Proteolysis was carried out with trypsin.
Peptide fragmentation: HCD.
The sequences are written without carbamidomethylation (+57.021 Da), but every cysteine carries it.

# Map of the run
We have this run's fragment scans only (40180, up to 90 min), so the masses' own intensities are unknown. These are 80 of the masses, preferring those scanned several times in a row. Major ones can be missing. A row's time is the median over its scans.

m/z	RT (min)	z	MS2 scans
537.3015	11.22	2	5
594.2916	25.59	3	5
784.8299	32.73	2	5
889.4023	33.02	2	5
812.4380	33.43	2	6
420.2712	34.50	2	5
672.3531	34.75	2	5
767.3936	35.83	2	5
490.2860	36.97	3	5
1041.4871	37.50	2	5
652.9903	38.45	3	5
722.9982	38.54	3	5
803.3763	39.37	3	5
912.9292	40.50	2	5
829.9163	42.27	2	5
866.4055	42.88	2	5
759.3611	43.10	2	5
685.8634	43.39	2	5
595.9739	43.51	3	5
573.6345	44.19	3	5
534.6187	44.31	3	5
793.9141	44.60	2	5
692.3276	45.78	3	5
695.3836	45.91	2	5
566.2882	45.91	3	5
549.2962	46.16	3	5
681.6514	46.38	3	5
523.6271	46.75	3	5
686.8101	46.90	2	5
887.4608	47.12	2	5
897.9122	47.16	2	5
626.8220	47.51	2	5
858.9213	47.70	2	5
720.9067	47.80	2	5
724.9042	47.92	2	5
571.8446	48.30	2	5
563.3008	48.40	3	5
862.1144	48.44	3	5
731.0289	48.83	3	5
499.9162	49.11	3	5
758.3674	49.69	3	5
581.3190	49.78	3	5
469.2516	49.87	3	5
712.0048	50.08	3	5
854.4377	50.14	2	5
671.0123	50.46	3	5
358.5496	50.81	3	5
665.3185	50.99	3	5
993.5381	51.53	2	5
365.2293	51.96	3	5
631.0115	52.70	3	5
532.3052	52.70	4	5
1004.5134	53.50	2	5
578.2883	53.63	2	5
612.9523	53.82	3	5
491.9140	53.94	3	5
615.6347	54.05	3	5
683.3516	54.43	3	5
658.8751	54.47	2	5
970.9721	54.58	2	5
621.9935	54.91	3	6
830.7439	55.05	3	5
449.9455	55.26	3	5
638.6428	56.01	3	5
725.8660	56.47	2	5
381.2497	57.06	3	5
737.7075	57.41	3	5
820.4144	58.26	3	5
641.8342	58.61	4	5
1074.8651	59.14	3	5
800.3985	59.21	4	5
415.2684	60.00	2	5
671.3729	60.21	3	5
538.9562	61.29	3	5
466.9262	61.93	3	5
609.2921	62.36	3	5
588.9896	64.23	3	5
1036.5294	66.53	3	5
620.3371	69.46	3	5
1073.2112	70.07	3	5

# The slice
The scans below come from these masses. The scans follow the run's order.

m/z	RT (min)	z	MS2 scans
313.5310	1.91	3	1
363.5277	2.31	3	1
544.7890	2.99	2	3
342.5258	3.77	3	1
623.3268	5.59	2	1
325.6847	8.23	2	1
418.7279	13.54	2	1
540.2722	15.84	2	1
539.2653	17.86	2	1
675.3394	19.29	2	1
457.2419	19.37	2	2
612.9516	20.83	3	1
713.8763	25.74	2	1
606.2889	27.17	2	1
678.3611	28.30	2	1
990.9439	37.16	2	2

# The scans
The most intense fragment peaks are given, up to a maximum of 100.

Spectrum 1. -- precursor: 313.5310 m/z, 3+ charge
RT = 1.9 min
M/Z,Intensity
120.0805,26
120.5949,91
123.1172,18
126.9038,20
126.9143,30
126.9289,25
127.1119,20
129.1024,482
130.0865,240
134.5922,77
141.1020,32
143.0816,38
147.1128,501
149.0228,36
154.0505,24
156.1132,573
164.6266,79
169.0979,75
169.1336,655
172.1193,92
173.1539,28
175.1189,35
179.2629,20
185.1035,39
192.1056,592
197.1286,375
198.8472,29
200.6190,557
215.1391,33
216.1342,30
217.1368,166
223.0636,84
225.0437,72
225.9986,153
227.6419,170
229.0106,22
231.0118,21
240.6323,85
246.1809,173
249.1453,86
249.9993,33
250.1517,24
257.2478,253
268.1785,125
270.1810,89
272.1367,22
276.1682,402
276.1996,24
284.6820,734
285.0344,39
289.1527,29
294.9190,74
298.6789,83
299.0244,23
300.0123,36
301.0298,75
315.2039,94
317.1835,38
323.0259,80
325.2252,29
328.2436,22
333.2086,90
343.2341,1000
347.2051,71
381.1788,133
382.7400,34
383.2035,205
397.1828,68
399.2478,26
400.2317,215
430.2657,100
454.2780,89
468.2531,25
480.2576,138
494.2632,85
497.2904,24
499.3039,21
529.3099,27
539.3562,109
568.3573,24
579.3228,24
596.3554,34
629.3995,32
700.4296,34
Interpreted peaks:
* 147.1128 = y1 +K
* 246.1809 = y2 +V
* 343.2341 = y3 +P
* 172.1193 = y3(2+)
* 539.3562 = y5 +PV
* 270.1810 = y5(2+)
* 400.2317 = b3 +KRD
* 200.6190 = b3(2+)
* 249.1453 = b4(2+) +P
* 596.3554 = b5 +V
* 298.6789 = b5(2+)
* 347.2051 = b6(2+) +P
* 129.1024 = y1-H2O
* 130.0865 = y1-NH3
* 325.2252 = y3-H2O
* 268.1785 = b2-NH3
* 134.5922 = b2-NH3(2+)
* 383.2035 = b3-NH3
* 192.1056 = b3-NH3(2+)
* 480.2576 = b4-NH3
* 240.6323 = b4-NH3(2+)
* 579.3228 = b5-NH3
* 568.3573 = a5
* 169.1336 = internal PV-CO
* 197.1286 = internal PV
* 272.1367 = internal RD
* 468.2531 = internal RDPV
Suggested sequence: KRDPVPVK - 0.99

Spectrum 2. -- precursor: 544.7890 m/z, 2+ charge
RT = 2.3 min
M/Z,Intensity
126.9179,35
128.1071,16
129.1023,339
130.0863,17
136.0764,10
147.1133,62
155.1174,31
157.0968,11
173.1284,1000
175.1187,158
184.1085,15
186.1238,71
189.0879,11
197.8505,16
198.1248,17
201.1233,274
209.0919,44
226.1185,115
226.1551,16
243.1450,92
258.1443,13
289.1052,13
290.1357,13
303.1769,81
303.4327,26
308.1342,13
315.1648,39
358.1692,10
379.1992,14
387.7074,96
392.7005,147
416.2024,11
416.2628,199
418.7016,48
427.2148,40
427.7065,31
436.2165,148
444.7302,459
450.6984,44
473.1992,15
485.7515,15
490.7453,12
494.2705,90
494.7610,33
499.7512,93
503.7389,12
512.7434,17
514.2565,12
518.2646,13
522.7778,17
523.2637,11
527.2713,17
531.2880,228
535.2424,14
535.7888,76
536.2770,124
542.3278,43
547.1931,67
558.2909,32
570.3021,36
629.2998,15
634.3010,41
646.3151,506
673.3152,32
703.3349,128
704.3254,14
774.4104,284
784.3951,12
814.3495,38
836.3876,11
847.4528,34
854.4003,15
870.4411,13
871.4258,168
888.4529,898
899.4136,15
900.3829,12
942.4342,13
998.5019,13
Interpreted peaks:
* 175.1187 = y1 +R
* 303.1769 = y2 +Q
* 416.2628 = y3 +I
* 531.2880 = y4 +D
* 646.3151 = y5 +D
* 774.4104 = y6 +K
* 387.7074 = y6(2+)
* 888.4529 = y7 +N
* 444.7302 = y7(2+)
* 201.1233 = b2 +TV
* 315.1648 = b3 +N
* 558.2909 = b5 +KD
* 673.3152 = b6 +D
* 514.2565 = y4-NH3
* 379.1992 = y6-NH3(2+)
* 870.4411 = y7-H2O
* 871.4258 = y7-NH3
* 436.2165 = y7-NH3(2+)
* 485.7515 = y8-NH3(2+)
* 173.1284 = a2
* 536.2770 = p-NH3(2+)
* 243.1450 = internal NK
* 358.1692 = internal NKD
* 473.1992 = internal NKDD
Suggested sequence: TVNKDDIQR - 0.99

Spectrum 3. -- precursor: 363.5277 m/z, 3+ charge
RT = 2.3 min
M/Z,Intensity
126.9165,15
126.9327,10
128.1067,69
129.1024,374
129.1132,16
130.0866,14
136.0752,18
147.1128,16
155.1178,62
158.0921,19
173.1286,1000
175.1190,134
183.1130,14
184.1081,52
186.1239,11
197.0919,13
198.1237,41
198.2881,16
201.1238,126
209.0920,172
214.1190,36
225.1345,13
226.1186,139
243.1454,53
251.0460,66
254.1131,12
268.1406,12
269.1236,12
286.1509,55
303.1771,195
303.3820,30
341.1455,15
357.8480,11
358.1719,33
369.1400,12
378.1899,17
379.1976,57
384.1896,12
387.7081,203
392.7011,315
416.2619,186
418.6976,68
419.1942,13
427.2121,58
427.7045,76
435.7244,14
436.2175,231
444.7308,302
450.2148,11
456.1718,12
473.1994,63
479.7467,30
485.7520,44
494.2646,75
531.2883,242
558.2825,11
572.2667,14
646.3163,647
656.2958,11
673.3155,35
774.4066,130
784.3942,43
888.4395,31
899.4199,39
Same neutral mass as scan 2, in a different charge state and at about the same time. Recurring here: that scan's y1, y2, y3, y4, y5, y6, y6(2+) and y7(2+).
Interpreted peaks:
* 175.1190 = y1 +R
* 303.1771 = y2 +Q
* 416.2619 = y3 +I
* 531.2883 = y4 +D
* 646.3163 = y5 +D
* 774.4066 = y6 +K
* 387.7081 = y6(2+)
* 444.7308 = y7(2+) +N
* 494.2646 = y8(2+) +V
* 201.1238 = b2 +TV
* 558.2825 = b5 +NKD
* 673.3155 = b6 +D
* 158.0921 = y1-NH3
* 286.1509 = y2-NH3
* 379.1976 = y6-NH3(2+)
* 435.7244 = y7-H2O(2+)
* 436.2175 = y7-NH3(2+)
* 485.7520 = y8-NH3(2+)
* 183.1130 = b2-H2O
* 173.1286 = a2
* 186.1239 = internal VN-CO
* 214.1190 = internal VN
* 243.1454 = internal NK
* 358.1719 = internal NKD
* 473.1994 = internal NKDD
* 129.1132 = imm. R
Suggested sequence: TVNKDDIQR - 0.99

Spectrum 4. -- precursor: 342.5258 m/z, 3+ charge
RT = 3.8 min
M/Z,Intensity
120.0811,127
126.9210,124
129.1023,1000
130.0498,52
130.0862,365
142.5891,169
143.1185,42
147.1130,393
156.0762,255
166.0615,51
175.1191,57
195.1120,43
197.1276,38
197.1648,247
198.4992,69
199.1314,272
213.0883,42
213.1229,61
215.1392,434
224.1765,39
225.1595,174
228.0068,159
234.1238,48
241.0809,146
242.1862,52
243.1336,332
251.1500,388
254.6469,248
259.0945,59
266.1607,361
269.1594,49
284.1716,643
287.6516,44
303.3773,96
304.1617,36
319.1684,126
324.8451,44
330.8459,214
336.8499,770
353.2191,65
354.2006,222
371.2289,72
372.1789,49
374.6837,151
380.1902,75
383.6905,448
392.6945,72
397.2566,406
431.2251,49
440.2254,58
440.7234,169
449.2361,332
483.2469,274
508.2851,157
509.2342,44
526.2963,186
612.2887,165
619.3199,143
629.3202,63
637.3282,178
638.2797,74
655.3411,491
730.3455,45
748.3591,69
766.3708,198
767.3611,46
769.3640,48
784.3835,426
Interpreted peaks:
* 147.1130 = y1 +K
* 284.1716 = y2 +H
* 142.5891 = y2(2+)
* 397.2566 = y3 +L
* 199.1314 = y3(2+)
* 526.2963 = y4 +E
* 655.3411 = y5 +E
* 784.3835 = y6 +E
* 392.6945 = y6(2+)
* 449.2361 = y7(2+) +L
* 242.1862 = b2 +KL
* 371.2289 = b3 +E
* 629.3202 = b5 +EE
* 129.1023 = y1-H2O
* 130.0862 = y1-NH3
* 266.1607 = y2-H2O
* 508.2851 = y4-H2O
* 254.6469 = y4-H2O(2+)
* 637.3282 = y5-H2O
* 319.1684 = y5-H2O(2+)
* 766.3708 = y6-H2O
* 767.3611 = y6-NH3
* 383.6905 = y6-H2O(2+)
* 440.7234 = y7-NH3(2+)
* 224.1765 = b2-H2O
* 225.1595 = b2-NH3
* 353.2191 = b3-H2O
* 354.2006 = b3-NH3
* 483.2469 = b4-NH3
* 612.2887 = b5-NH3
* 431.2251 = b7-H2O(2+)
* 336.8499 = p-NH3(3+)
* 215.1392 = internal LE-CO
* 241.0809 = internal EE-H2O
* 243.1336 = internal LE
* 251.1500 = internal LH
* 259.0945 = internal EE
* 372.1789 = internal LEE
* 380.1902 = internal ELH
* 509.2342 = internal EELH
Suggested sequence: KLEEELHK - 0.99

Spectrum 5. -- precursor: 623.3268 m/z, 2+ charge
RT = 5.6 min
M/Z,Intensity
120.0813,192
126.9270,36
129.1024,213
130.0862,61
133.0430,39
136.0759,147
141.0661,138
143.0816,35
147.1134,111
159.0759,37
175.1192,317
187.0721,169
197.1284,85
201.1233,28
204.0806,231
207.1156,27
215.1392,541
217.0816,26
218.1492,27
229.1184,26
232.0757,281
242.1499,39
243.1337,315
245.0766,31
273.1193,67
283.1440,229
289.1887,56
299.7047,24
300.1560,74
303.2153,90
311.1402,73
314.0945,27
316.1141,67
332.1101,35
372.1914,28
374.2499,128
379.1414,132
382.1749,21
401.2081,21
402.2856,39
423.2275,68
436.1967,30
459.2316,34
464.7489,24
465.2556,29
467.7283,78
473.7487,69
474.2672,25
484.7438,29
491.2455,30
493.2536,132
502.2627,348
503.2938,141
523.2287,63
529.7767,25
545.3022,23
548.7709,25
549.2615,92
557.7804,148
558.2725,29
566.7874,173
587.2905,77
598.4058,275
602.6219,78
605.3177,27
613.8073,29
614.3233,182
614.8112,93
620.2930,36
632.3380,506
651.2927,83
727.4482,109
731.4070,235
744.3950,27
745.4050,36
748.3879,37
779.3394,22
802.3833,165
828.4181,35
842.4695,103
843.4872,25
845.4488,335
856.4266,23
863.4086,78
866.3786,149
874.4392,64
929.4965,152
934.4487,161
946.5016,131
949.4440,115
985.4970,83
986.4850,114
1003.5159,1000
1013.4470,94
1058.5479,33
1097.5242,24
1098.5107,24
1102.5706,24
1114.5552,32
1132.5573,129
Interpreted peaks:
* 175.1192 = y1 +R
* 303.2153 = y2 +K
* 374.2499 = y3 +A
* 503.2938 = y4 +E
* 632.3380 = y5 +E
* 731.4070 = y6 +V
* 845.4488 = y7 +N
* 423.2275 = y7(2+)
* 946.5016 = y8 +T
* 473.7487 = y8(2+)
* 1003.5159 = y9 +G
* 502.2627 = y9(2+)
* 1132.5573 = y10 +E
* 566.7874 = y10(2+)
* 243.1337 = b2 +LE
* 300.1560 = b3 +G
* 401.2081 = b4 +T
* 614.3233 = b6 +NV
* 828.4181 = y7-NH3
* 464.7489 = y8-H2O(2+)
* 985.4970 = y9-H2O
* 986.4850 = y9-NH3
* 493.2536 = y9-H2O(2+)
* 1114.5552 = y10-H2O
* 557.7804 = y10-H2O(2+)
* 558.2725 = y10-NH3(2+)
* 215.1392 = a2
* 614.8112 = p-NH3(2+)
* 141.0661 = internal GT-H2O
* 159.0759 = internal GT
* 187.0721 = internal EG
* 201.1233 = internal VE-CO
* 229.1184 = internal VE
* 273.1193 = internal GTN
* 372.1914 = internal GTNV
Suggested sequence: LEGTNVEEAKR - 0.99

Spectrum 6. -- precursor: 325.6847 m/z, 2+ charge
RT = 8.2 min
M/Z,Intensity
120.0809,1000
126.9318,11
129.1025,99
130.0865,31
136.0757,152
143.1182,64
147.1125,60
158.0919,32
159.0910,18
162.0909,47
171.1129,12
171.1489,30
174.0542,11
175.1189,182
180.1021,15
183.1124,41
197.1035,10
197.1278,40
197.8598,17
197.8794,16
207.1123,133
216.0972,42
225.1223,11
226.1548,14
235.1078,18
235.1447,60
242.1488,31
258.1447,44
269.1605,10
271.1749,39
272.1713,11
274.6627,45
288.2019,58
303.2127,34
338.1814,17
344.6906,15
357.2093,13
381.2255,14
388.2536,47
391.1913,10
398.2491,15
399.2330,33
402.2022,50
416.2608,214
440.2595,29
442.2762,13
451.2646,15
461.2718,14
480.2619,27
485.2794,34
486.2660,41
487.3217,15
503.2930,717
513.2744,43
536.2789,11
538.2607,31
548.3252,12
Interpreted peaks: none
Suggested sequence: unknown

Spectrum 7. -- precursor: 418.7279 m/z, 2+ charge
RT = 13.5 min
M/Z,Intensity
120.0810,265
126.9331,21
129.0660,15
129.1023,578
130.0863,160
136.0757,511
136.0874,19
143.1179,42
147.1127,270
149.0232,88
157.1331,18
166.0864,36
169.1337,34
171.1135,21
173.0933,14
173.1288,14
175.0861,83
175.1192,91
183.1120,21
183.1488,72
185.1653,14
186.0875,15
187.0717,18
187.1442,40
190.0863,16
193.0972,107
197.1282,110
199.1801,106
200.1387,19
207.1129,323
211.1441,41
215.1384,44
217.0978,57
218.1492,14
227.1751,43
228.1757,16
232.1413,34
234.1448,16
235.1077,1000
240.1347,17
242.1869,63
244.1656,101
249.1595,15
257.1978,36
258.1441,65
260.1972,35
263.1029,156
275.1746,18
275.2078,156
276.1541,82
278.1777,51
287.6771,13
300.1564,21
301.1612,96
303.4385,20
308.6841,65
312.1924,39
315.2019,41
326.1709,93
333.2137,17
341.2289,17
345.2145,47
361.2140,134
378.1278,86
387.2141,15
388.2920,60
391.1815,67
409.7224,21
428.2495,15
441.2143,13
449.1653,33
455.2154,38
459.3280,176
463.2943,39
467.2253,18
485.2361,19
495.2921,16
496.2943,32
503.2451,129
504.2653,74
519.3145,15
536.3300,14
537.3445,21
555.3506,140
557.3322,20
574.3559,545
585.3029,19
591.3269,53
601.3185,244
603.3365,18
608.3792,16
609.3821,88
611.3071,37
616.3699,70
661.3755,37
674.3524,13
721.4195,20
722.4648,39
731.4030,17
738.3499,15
Interpreted peaks:
* 147.1127 = y1 +K
* 275.2078 = y2 +K
* 388.2920 = y3 +L
* 459.3280 = y4 +A
* 574.3559 = y5 +D
* 287.6771 = y5(2+)
* 721.4195 = y6 +F
* 361.2140 = y6(2+)
* 263.1029 = b2 +DF
* 378.1278 = b3 +D
* 449.1653 = b4 +A
* 129.1023 = y1-H2O
* 130.0863 = y1-NH3
* 257.1978 = y2-H2O
* 557.3322 = y5-NH3
* 235.1077 = a2
* 409.7224 = p-H2O(2+)
* 300.1564 = internal DAL
* 428.2495 = internal DALK
* 120.0810 = imm. F
Suggested sequence: DFDALKK - 0.99

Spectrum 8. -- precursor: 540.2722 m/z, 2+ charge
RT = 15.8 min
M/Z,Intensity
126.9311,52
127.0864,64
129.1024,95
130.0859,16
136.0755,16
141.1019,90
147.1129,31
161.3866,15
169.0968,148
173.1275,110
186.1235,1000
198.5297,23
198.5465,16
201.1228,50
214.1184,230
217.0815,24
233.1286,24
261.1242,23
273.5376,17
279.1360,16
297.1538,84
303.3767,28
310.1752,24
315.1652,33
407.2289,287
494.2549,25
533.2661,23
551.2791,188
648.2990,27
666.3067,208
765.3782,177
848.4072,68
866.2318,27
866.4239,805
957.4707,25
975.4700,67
Interpreted peaks:
* 147.1129 = y1 +K
* 310.1752 = y2 +Y
* 407.2289 = y3 +P
* 494.2549 = y4 +S
* 551.2791 = y5 +G
* 666.3067 = y6 +D
* 765.3782 = y7 +V
* 866.4239 = y8 +T
* 214.1184 = b2 +NV
* 315.1652 = b3 +T
* 129.1024 = y1-H2O
* 130.0859 = y1-NH3
* 533.2661 = y5-H2O
* 648.2990 = y6-H2O
* 848.4072 = y8-H2O
* 297.1538 = b3-H2O
* 186.1235 = a2
* 173.1275 = internal VT-CO
* 201.1228 = internal VT
* 233.1286 = internal PY-CO
* 261.1242 = internal PY
* 136.0755 = imm. Y
Suggested sequence: NVTVDGSPYK - 0.99

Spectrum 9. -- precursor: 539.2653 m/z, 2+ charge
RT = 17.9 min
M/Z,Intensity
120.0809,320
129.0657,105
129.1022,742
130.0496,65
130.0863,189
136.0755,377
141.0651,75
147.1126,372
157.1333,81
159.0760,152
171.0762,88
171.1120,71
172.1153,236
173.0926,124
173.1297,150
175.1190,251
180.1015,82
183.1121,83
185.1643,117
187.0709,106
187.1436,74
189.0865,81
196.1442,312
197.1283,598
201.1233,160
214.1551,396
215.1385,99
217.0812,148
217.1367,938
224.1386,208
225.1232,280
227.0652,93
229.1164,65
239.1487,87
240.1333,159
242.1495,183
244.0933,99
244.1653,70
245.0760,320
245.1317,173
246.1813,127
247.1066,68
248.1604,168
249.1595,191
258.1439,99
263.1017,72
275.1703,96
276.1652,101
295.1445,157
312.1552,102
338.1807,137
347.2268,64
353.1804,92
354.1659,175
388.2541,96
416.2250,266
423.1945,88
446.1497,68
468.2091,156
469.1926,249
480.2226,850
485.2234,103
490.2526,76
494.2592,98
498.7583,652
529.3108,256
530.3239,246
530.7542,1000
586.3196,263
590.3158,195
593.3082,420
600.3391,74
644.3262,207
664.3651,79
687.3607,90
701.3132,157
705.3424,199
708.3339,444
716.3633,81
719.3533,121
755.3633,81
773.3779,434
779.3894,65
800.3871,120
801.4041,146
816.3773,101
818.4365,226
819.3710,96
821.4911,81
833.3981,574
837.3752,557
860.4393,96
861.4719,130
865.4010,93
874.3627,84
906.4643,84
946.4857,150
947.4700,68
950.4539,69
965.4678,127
Interpreted peaks: none
Suggested sequence: no confident match

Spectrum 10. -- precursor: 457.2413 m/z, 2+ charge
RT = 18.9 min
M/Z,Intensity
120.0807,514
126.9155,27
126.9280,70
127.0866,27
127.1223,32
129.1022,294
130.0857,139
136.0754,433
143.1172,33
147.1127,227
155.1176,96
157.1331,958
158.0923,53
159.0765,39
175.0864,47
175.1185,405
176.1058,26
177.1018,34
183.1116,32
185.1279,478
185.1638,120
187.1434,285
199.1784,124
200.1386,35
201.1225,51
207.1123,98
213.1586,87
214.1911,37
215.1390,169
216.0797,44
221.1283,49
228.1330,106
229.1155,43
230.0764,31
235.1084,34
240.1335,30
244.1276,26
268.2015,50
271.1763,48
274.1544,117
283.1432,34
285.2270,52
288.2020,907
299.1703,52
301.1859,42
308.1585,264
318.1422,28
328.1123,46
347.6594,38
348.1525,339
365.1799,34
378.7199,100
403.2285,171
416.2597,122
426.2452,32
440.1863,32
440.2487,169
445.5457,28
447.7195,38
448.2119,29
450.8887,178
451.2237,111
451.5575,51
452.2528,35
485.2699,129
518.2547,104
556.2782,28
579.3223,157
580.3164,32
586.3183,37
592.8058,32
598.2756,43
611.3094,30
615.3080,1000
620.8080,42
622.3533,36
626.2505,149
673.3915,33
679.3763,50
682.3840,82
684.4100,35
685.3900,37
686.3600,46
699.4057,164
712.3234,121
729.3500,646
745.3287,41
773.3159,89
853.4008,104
Interpreted peaks:
* 175.1185 = y1 +R
* 288.2020 = y2 +I
* 403.2285 = y3 +D
* 518.2547 = y4 +D
* 615.3080 = y5 +P
* 308.1585 = y5(2+)
* 729.3500 = y6 +N
* 365.1799 = y6(2+)
* 185.1279 = b2 +AL
* 299.1703 = b3 +N
* 158.0923 = y1-NH3
* 598.2756 = y5-NH3
* 712.3234 = y6-NH3
* 157.1331 = a2
* 271.1763 = a3
* 200.1386 = internal LN-CO
* 201.1225 = internal DI-CO
* 228.1330 = internal LN
* 229.1155 = internal DI
* 328.1123 = internal PDD
Suggested sequence: ALNPDDIR - 0.99
Likely also present: TLITPSPGK [z=2] - y1 147.1127, b2 215.1390, y3 301.1859, y5 485.2699, y6 586.3183, y7 699.4057

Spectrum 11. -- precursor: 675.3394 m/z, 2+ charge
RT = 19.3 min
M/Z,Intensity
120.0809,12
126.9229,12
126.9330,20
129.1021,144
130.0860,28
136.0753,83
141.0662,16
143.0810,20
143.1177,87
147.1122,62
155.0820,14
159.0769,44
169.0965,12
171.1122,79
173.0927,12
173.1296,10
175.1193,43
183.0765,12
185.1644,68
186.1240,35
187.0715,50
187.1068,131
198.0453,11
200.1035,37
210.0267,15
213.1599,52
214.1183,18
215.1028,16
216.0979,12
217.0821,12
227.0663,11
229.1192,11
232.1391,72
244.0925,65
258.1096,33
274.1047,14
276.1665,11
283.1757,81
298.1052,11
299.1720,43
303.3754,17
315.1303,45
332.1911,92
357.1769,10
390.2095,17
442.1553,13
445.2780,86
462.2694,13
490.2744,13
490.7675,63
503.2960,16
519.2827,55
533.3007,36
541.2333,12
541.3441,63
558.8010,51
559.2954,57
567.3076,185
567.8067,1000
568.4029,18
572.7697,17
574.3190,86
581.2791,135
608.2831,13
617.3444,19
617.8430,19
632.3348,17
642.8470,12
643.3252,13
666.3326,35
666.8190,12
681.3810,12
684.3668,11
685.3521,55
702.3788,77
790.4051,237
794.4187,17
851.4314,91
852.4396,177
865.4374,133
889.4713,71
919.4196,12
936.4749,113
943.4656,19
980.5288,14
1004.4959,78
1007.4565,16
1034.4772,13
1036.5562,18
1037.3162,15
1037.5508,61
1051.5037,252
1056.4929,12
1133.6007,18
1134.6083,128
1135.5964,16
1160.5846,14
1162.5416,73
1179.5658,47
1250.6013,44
Interpreted peaks:
* 147.1122 = y1 +K
* 332.1911 = y3 +GQ
* 445.2780 = y4 +L
* 574.3190 = y5 +E
* 702.3788 = y6 +Q
* 865.4374 = y7 +Y
* 936.4749 = y8 +A
* 1051.5037 = y9 +D
* 1179.5658 = y10 +Q
* 1250.6013 = y11 +A
* 171.1122 = b2 +VA
* 299.1720 = b3 +Q
* 129.1021 = y1-H2O
* 130.0860 = y1-NH3
* 684.3668 = y6-H2O
* 685.3521 = y6-NH3
* 1034.4772 = y9-NH3
* 1162.5416 = y10-NH3
* 581.2791 = y10-H2O(2+)
* 143.1177 = a2
* 666.3326 = p-H2O(2+)
* 666.8190 = p-NH3(2+)
* 315.1303 = internal AQD
* 136.0753 = imm. Y
Suggested sequence: VAQDAYQELGQK - 0.99
Likely also present: DVPGKGNFASVTR [z=2] - y1 175.1193, b2 215.1028, y2 276.1665, y4 462.2694, y5 533.3007, y7 794.4187, y8 851.4314, y10 1036.5562, y11 1133.6007

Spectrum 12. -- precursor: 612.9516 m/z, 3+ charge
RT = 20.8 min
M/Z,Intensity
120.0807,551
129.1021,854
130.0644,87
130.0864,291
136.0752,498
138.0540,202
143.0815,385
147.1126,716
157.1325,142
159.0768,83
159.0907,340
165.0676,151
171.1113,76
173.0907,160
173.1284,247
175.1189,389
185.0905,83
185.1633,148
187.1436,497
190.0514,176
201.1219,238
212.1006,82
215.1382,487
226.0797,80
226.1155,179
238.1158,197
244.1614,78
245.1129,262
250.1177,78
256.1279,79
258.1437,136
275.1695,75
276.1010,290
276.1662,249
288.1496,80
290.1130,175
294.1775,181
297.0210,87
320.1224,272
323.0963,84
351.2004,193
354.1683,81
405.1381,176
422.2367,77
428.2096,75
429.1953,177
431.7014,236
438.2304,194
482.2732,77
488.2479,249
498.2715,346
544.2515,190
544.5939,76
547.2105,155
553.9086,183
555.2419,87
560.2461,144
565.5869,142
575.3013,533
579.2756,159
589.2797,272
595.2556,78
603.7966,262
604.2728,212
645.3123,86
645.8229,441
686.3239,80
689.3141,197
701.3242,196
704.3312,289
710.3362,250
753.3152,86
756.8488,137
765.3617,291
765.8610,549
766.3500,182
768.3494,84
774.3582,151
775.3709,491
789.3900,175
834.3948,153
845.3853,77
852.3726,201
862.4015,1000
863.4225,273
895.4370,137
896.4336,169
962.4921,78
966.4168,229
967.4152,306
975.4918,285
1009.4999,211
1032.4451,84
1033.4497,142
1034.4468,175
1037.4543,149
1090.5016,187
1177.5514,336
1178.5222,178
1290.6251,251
Interpreted peaks:
* 147.1126 = y1 +K
* 275.1695 = y2 +Q
* 438.2304 = y3 +Y
* 575.3013 = y4 +H
* 288.1496 = y4(2+)
* 704.3312 = y5 +E
* 775.3709 = y6 +A
* 862.4015 = y7 +S
* 431.7014 = y7(2+)
* 975.4918 = y8 +L
* 488.2479 = y8(2+)
* 1090.5016 = y9 +D
* 1177.5514 = y10 +S
* 589.2797 = y10(2+)
* 1290.6251 = y11 +L
* 645.8229 = y11(2+)
* 710.3362 = y12(2+) +E
* 774.3582 = y13(2+) +Q
* 143.0815 = b2 +AA
* 290.1130 = b3 +M(+15.99)
* 547.2105 = b5 +QE
* 129.1021 = y1-H2O
* 130.0864 = y1-NH3
* 258.1437 = y2-NH3
* 686.3239 = y5-H2O
* 845.3853 = y7-NH3
* 701.3242 = y12-H2O(2+)
* 765.3617 = y13-H2O(2+)
* 765.8610 = y13-NH3(2+)
* 226.1155 = b3-CH4SO
* 159.0768 = internal SA
* 173.1284 = internal LS-CO
* 201.1219 = internal LS
* 276.1010 = internal M(+15.99)Q
* 136.0752 = imm. Y
Suggested sequence: AAM(+15.99)QELSDLSAEHYQK - 0.99

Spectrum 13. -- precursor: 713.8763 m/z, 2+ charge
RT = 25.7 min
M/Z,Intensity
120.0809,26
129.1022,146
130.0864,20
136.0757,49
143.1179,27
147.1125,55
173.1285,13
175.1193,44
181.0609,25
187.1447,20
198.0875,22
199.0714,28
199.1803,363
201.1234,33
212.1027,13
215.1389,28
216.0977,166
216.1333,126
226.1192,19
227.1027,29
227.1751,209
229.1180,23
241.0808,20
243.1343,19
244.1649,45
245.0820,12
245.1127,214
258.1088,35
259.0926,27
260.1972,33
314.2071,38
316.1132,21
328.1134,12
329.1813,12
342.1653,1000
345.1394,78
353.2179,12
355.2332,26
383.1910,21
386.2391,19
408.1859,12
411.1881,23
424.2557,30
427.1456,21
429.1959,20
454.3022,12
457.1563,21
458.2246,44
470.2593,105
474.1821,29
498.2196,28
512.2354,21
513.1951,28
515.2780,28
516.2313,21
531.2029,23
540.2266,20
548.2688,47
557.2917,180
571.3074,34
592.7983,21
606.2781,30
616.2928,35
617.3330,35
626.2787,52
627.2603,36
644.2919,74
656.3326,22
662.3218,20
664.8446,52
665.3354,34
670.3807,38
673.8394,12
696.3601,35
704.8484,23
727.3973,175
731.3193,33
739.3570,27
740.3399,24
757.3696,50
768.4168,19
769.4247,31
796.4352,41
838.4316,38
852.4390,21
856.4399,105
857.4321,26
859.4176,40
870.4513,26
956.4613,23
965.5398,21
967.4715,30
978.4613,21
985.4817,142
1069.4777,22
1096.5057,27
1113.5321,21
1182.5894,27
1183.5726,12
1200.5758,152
Interpreted peaks:
* 245.1127 = y2 +PE
* 342.1653 = y3 +P
* 470.2593 = y4 +K
* 557.2917 = y5 +S
* 670.3807 = y6 +I
* 727.3973 = y7 +G
* 856.4399 = y8 +E
* 985.4817 = y9 +E
* 1113.5321 = y10 +Q
* 1200.5758 = y11 +S
* 227.1751 = b2 +LL
* 314.2071 = b3 +S
* 571.3074 = b5 +QE
* 757.3696 = b7 +EG
* 870.4513 = b8 +I
* 227.1027 = y2-H2O
* 838.4316 = y8-H2O
* 967.4715 = y9-H2O
* 1096.5057 = y10-NH3
* 548.2688 = y10-H2O(2+)
* 424.2557 = b4-H2O
* 739.3570 = b7-H2O
* 740.3399 = b7-NH3
* 852.4390 = b8-H2O
* 199.1803 = a2
* 173.1285 = internal LS-CO
* 198.0875 = internal SQ-H2O
* 201.1234 = internal LS
* 216.0977 = internal SQ
* 216.1333 = internal SK
* 241.0808 = internal EE-H2O
* 258.1088 = internal QE
* 259.0926 = internal EE
* 316.1132 = internal EEG
* 329.1813 = internal LSQ
* 345.1394 = internal SQE
* 386.2391 = internal GISK
* 429.1959 = internal EEGI
* 458.2246 = internal LSQE
* 474.1821 = internal SQEE
Suggested sequence: LLSQEEGISKPPE - 0.99

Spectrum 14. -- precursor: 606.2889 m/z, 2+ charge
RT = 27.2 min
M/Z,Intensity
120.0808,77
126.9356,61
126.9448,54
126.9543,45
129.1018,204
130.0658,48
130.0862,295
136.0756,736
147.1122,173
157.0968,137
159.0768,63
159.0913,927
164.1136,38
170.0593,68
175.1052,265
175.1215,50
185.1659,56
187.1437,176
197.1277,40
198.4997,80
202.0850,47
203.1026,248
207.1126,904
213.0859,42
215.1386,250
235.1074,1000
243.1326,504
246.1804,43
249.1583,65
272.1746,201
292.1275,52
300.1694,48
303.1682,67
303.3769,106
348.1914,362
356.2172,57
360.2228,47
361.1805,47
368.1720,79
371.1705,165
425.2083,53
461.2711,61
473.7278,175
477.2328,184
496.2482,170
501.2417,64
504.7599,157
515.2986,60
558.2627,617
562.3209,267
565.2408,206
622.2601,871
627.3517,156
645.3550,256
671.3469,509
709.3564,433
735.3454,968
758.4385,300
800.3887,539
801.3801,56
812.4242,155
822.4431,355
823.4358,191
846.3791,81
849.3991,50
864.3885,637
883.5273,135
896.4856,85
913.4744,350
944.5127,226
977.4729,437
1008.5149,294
Interpreted peaks:
* 175.1215 = y1 +R
* 361.1805 = y3 +GE
* 565.2408 = y5 +GM(+15.99)
* 622.2601 = y6 +G
* 735.3454 = y7 +L
* 368.1720 = y7(2+)
* 864.3885 = y8 +E
* 977.4729 = y9 +L
* 235.1074 = b2 +AY
* 348.1914 = b3 +L
* 477.2328 = b4 +E
* 501.2417 = y5-CH4SO
* 558.2627 = y6-CH4SO
* 671.3469 = y7-CH4SO
* 800.3887 = y8-CH4SO
* 846.3791 = y8-H2O
* 913.4744 = y9-CH4SO
* 207.1126 = a2
* 356.2172 = internal LEL
* 136.0756 = imm. Y
Suggested sequence: AYLELGGM(+15.99)GER - 0.90

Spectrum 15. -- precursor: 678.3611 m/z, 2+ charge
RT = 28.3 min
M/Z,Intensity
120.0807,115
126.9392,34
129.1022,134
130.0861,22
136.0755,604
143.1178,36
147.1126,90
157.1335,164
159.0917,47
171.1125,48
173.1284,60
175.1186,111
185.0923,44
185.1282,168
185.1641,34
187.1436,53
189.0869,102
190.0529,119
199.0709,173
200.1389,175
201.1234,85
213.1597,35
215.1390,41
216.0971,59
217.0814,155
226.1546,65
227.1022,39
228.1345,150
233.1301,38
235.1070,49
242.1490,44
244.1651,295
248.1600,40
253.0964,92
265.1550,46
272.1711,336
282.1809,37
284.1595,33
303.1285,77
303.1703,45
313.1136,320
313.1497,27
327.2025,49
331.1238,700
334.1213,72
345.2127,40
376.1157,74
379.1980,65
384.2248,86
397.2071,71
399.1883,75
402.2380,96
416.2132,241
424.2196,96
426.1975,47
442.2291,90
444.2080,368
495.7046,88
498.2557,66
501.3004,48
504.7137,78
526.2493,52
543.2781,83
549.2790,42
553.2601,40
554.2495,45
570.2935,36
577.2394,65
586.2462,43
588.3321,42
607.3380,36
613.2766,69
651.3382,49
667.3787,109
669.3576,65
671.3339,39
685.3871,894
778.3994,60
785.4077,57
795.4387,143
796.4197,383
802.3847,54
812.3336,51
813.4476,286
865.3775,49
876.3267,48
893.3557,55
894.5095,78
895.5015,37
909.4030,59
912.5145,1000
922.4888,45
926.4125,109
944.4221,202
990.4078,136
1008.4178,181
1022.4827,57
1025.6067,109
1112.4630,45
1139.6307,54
Interpreted peaks:
* 147.1126 = y1 +K
* 244.1651 = y2 +P
* 345.2127 = y3 +T
* 402.2380 = y4 +G
* 501.3004 = y5 +V
* 588.3321 = y6 +S
* 685.3871 = y7 +P
* 813.4476 = y8 +Q
* 912.5145 = y9 +V
* 1025.6067 = y10 +I
* 1139.6307 = y11 +N
* 217.0814 = b2 +DT
* 331.1238 = b3 +N
* 444.2080 = b4 +I
* 543.2781 = b5 +V
* 671.3339 = b6 +Q
* 129.1022 = y1-H2O
* 130.0861 = y1-NH3
* 226.1546 = y2-H2O
* 327.2025 = y3-H2O
* 384.2248 = y4-H2O
* 667.3787 = y7-H2O
* 795.4387 = y8-H2O
* 796.4197 = y8-NH3
* 894.5095 = y9-H2O
* 199.0709 = b2-H2O
* 313.1136 = b3-H2O
* 426.1975 = b4-H2O
* 526.2493 = b5-NH3
* 189.0869 = a2
* 303.1285 = a3
* 416.2132 = a4
* 669.3576 = p-H2O(2+)
* 185.0923 = internal PS
* 185.1641 = internal IV-CO
* 200.1389 = internal NI-CO
* 213.1597 = internal IV
* 216.0971 = internal TN
* 228.1345 = internal NI
* 284.1595 = internal PSV
* 313.1497 = internal QPS
* 442.2291 = internal PSVGT
Suggested sequence: DTNIVQPSVGTPK - 0.99

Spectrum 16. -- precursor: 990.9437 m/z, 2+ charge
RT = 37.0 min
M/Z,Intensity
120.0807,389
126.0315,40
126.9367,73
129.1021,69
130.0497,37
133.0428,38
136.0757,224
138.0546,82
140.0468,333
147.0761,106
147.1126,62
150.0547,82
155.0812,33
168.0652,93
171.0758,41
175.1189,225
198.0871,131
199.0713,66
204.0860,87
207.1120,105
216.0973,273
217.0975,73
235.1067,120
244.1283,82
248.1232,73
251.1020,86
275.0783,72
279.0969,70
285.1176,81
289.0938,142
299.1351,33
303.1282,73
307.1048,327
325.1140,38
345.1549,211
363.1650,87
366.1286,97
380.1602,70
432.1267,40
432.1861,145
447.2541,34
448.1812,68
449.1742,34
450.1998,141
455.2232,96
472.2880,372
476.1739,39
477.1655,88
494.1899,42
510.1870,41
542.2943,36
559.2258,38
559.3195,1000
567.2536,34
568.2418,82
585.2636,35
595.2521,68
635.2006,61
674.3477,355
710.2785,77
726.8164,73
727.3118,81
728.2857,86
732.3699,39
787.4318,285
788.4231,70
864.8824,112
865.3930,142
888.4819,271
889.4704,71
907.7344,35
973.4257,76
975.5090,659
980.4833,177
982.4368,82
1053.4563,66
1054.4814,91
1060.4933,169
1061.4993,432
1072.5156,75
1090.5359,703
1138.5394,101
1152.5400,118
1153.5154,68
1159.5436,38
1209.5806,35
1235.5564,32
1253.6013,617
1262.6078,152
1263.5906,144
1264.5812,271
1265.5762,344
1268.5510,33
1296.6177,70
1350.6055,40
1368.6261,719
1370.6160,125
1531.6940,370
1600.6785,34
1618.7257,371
Interpreted peaks:
* 175.1189 = y1 +R
* 472.2880 = y4 +PTV
* 559.3195 = y5 +S
* 674.3477 = y6 +D
* 787.4318 = y7 +L
* 888.4819 = y8 +T
* 975.5090 = y9 +S
* 1090.5359 = y10 +D
* 1253.6013 = y11 +Y
* 1368.6261 = y12 +D
* 1531.6940 = y13 +Y
* 1618.7257 = y14 +S
* 235.1067 = b2 +FS
* 363.1650 = b3 +Q
* 450.1998 = b4 +S
* 728.2857 = b6 +YD
* 542.2943 = y5-NH3
* 1350.6055 = y12-H2O
* 864.8824 = y15-H2O(2+)
* 217.0975 = b2-H2O
* 345.1549 = b3-H2O
* 432.1861 = b4-H2O
* 595.2521 = b5-H2O
* 710.2785 = b6-H2O
* 207.1120 = a2
* 982.4368 = p-NH3(2+)
* 198.0871 = internal SQ-H2O
* 216.0973 = internal SQ
* 251.1020 = internal SY
* 279.0969 = internal YD
* 285.1176 = internal SQS-H2O
* 303.1282 = internal SQS
* 366.1286 = internal SYD
* 494.1899 = internal QSYD
* 120.0807 = imm. F
* 136.0757 = imm. Y
Suggested sequence: FSQSYDYDSTLDSPTVR - 0.99

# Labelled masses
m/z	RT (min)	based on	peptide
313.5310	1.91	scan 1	KRDPVPVK
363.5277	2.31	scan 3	TVNKDDIQR
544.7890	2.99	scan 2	TVNKDDIQR
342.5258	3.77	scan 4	KLEEELHK
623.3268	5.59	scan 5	LEGTNVEEAKR
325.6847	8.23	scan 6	no label
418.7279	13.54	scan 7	DFDALKK
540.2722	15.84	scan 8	NVTVDGSPYK
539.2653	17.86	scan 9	no label
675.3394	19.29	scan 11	VAQDAYQELGQK
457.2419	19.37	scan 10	ALNPDDIR
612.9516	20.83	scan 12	AAM(+15.99)QELSDLSAEHYQK
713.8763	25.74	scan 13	LLSQEEGISKPPE
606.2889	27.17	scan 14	AYLELGGM(+15.99)GER
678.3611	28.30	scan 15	DTNIVQPSVGTPK
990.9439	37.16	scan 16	FSQSYDYDSTLDSPTVR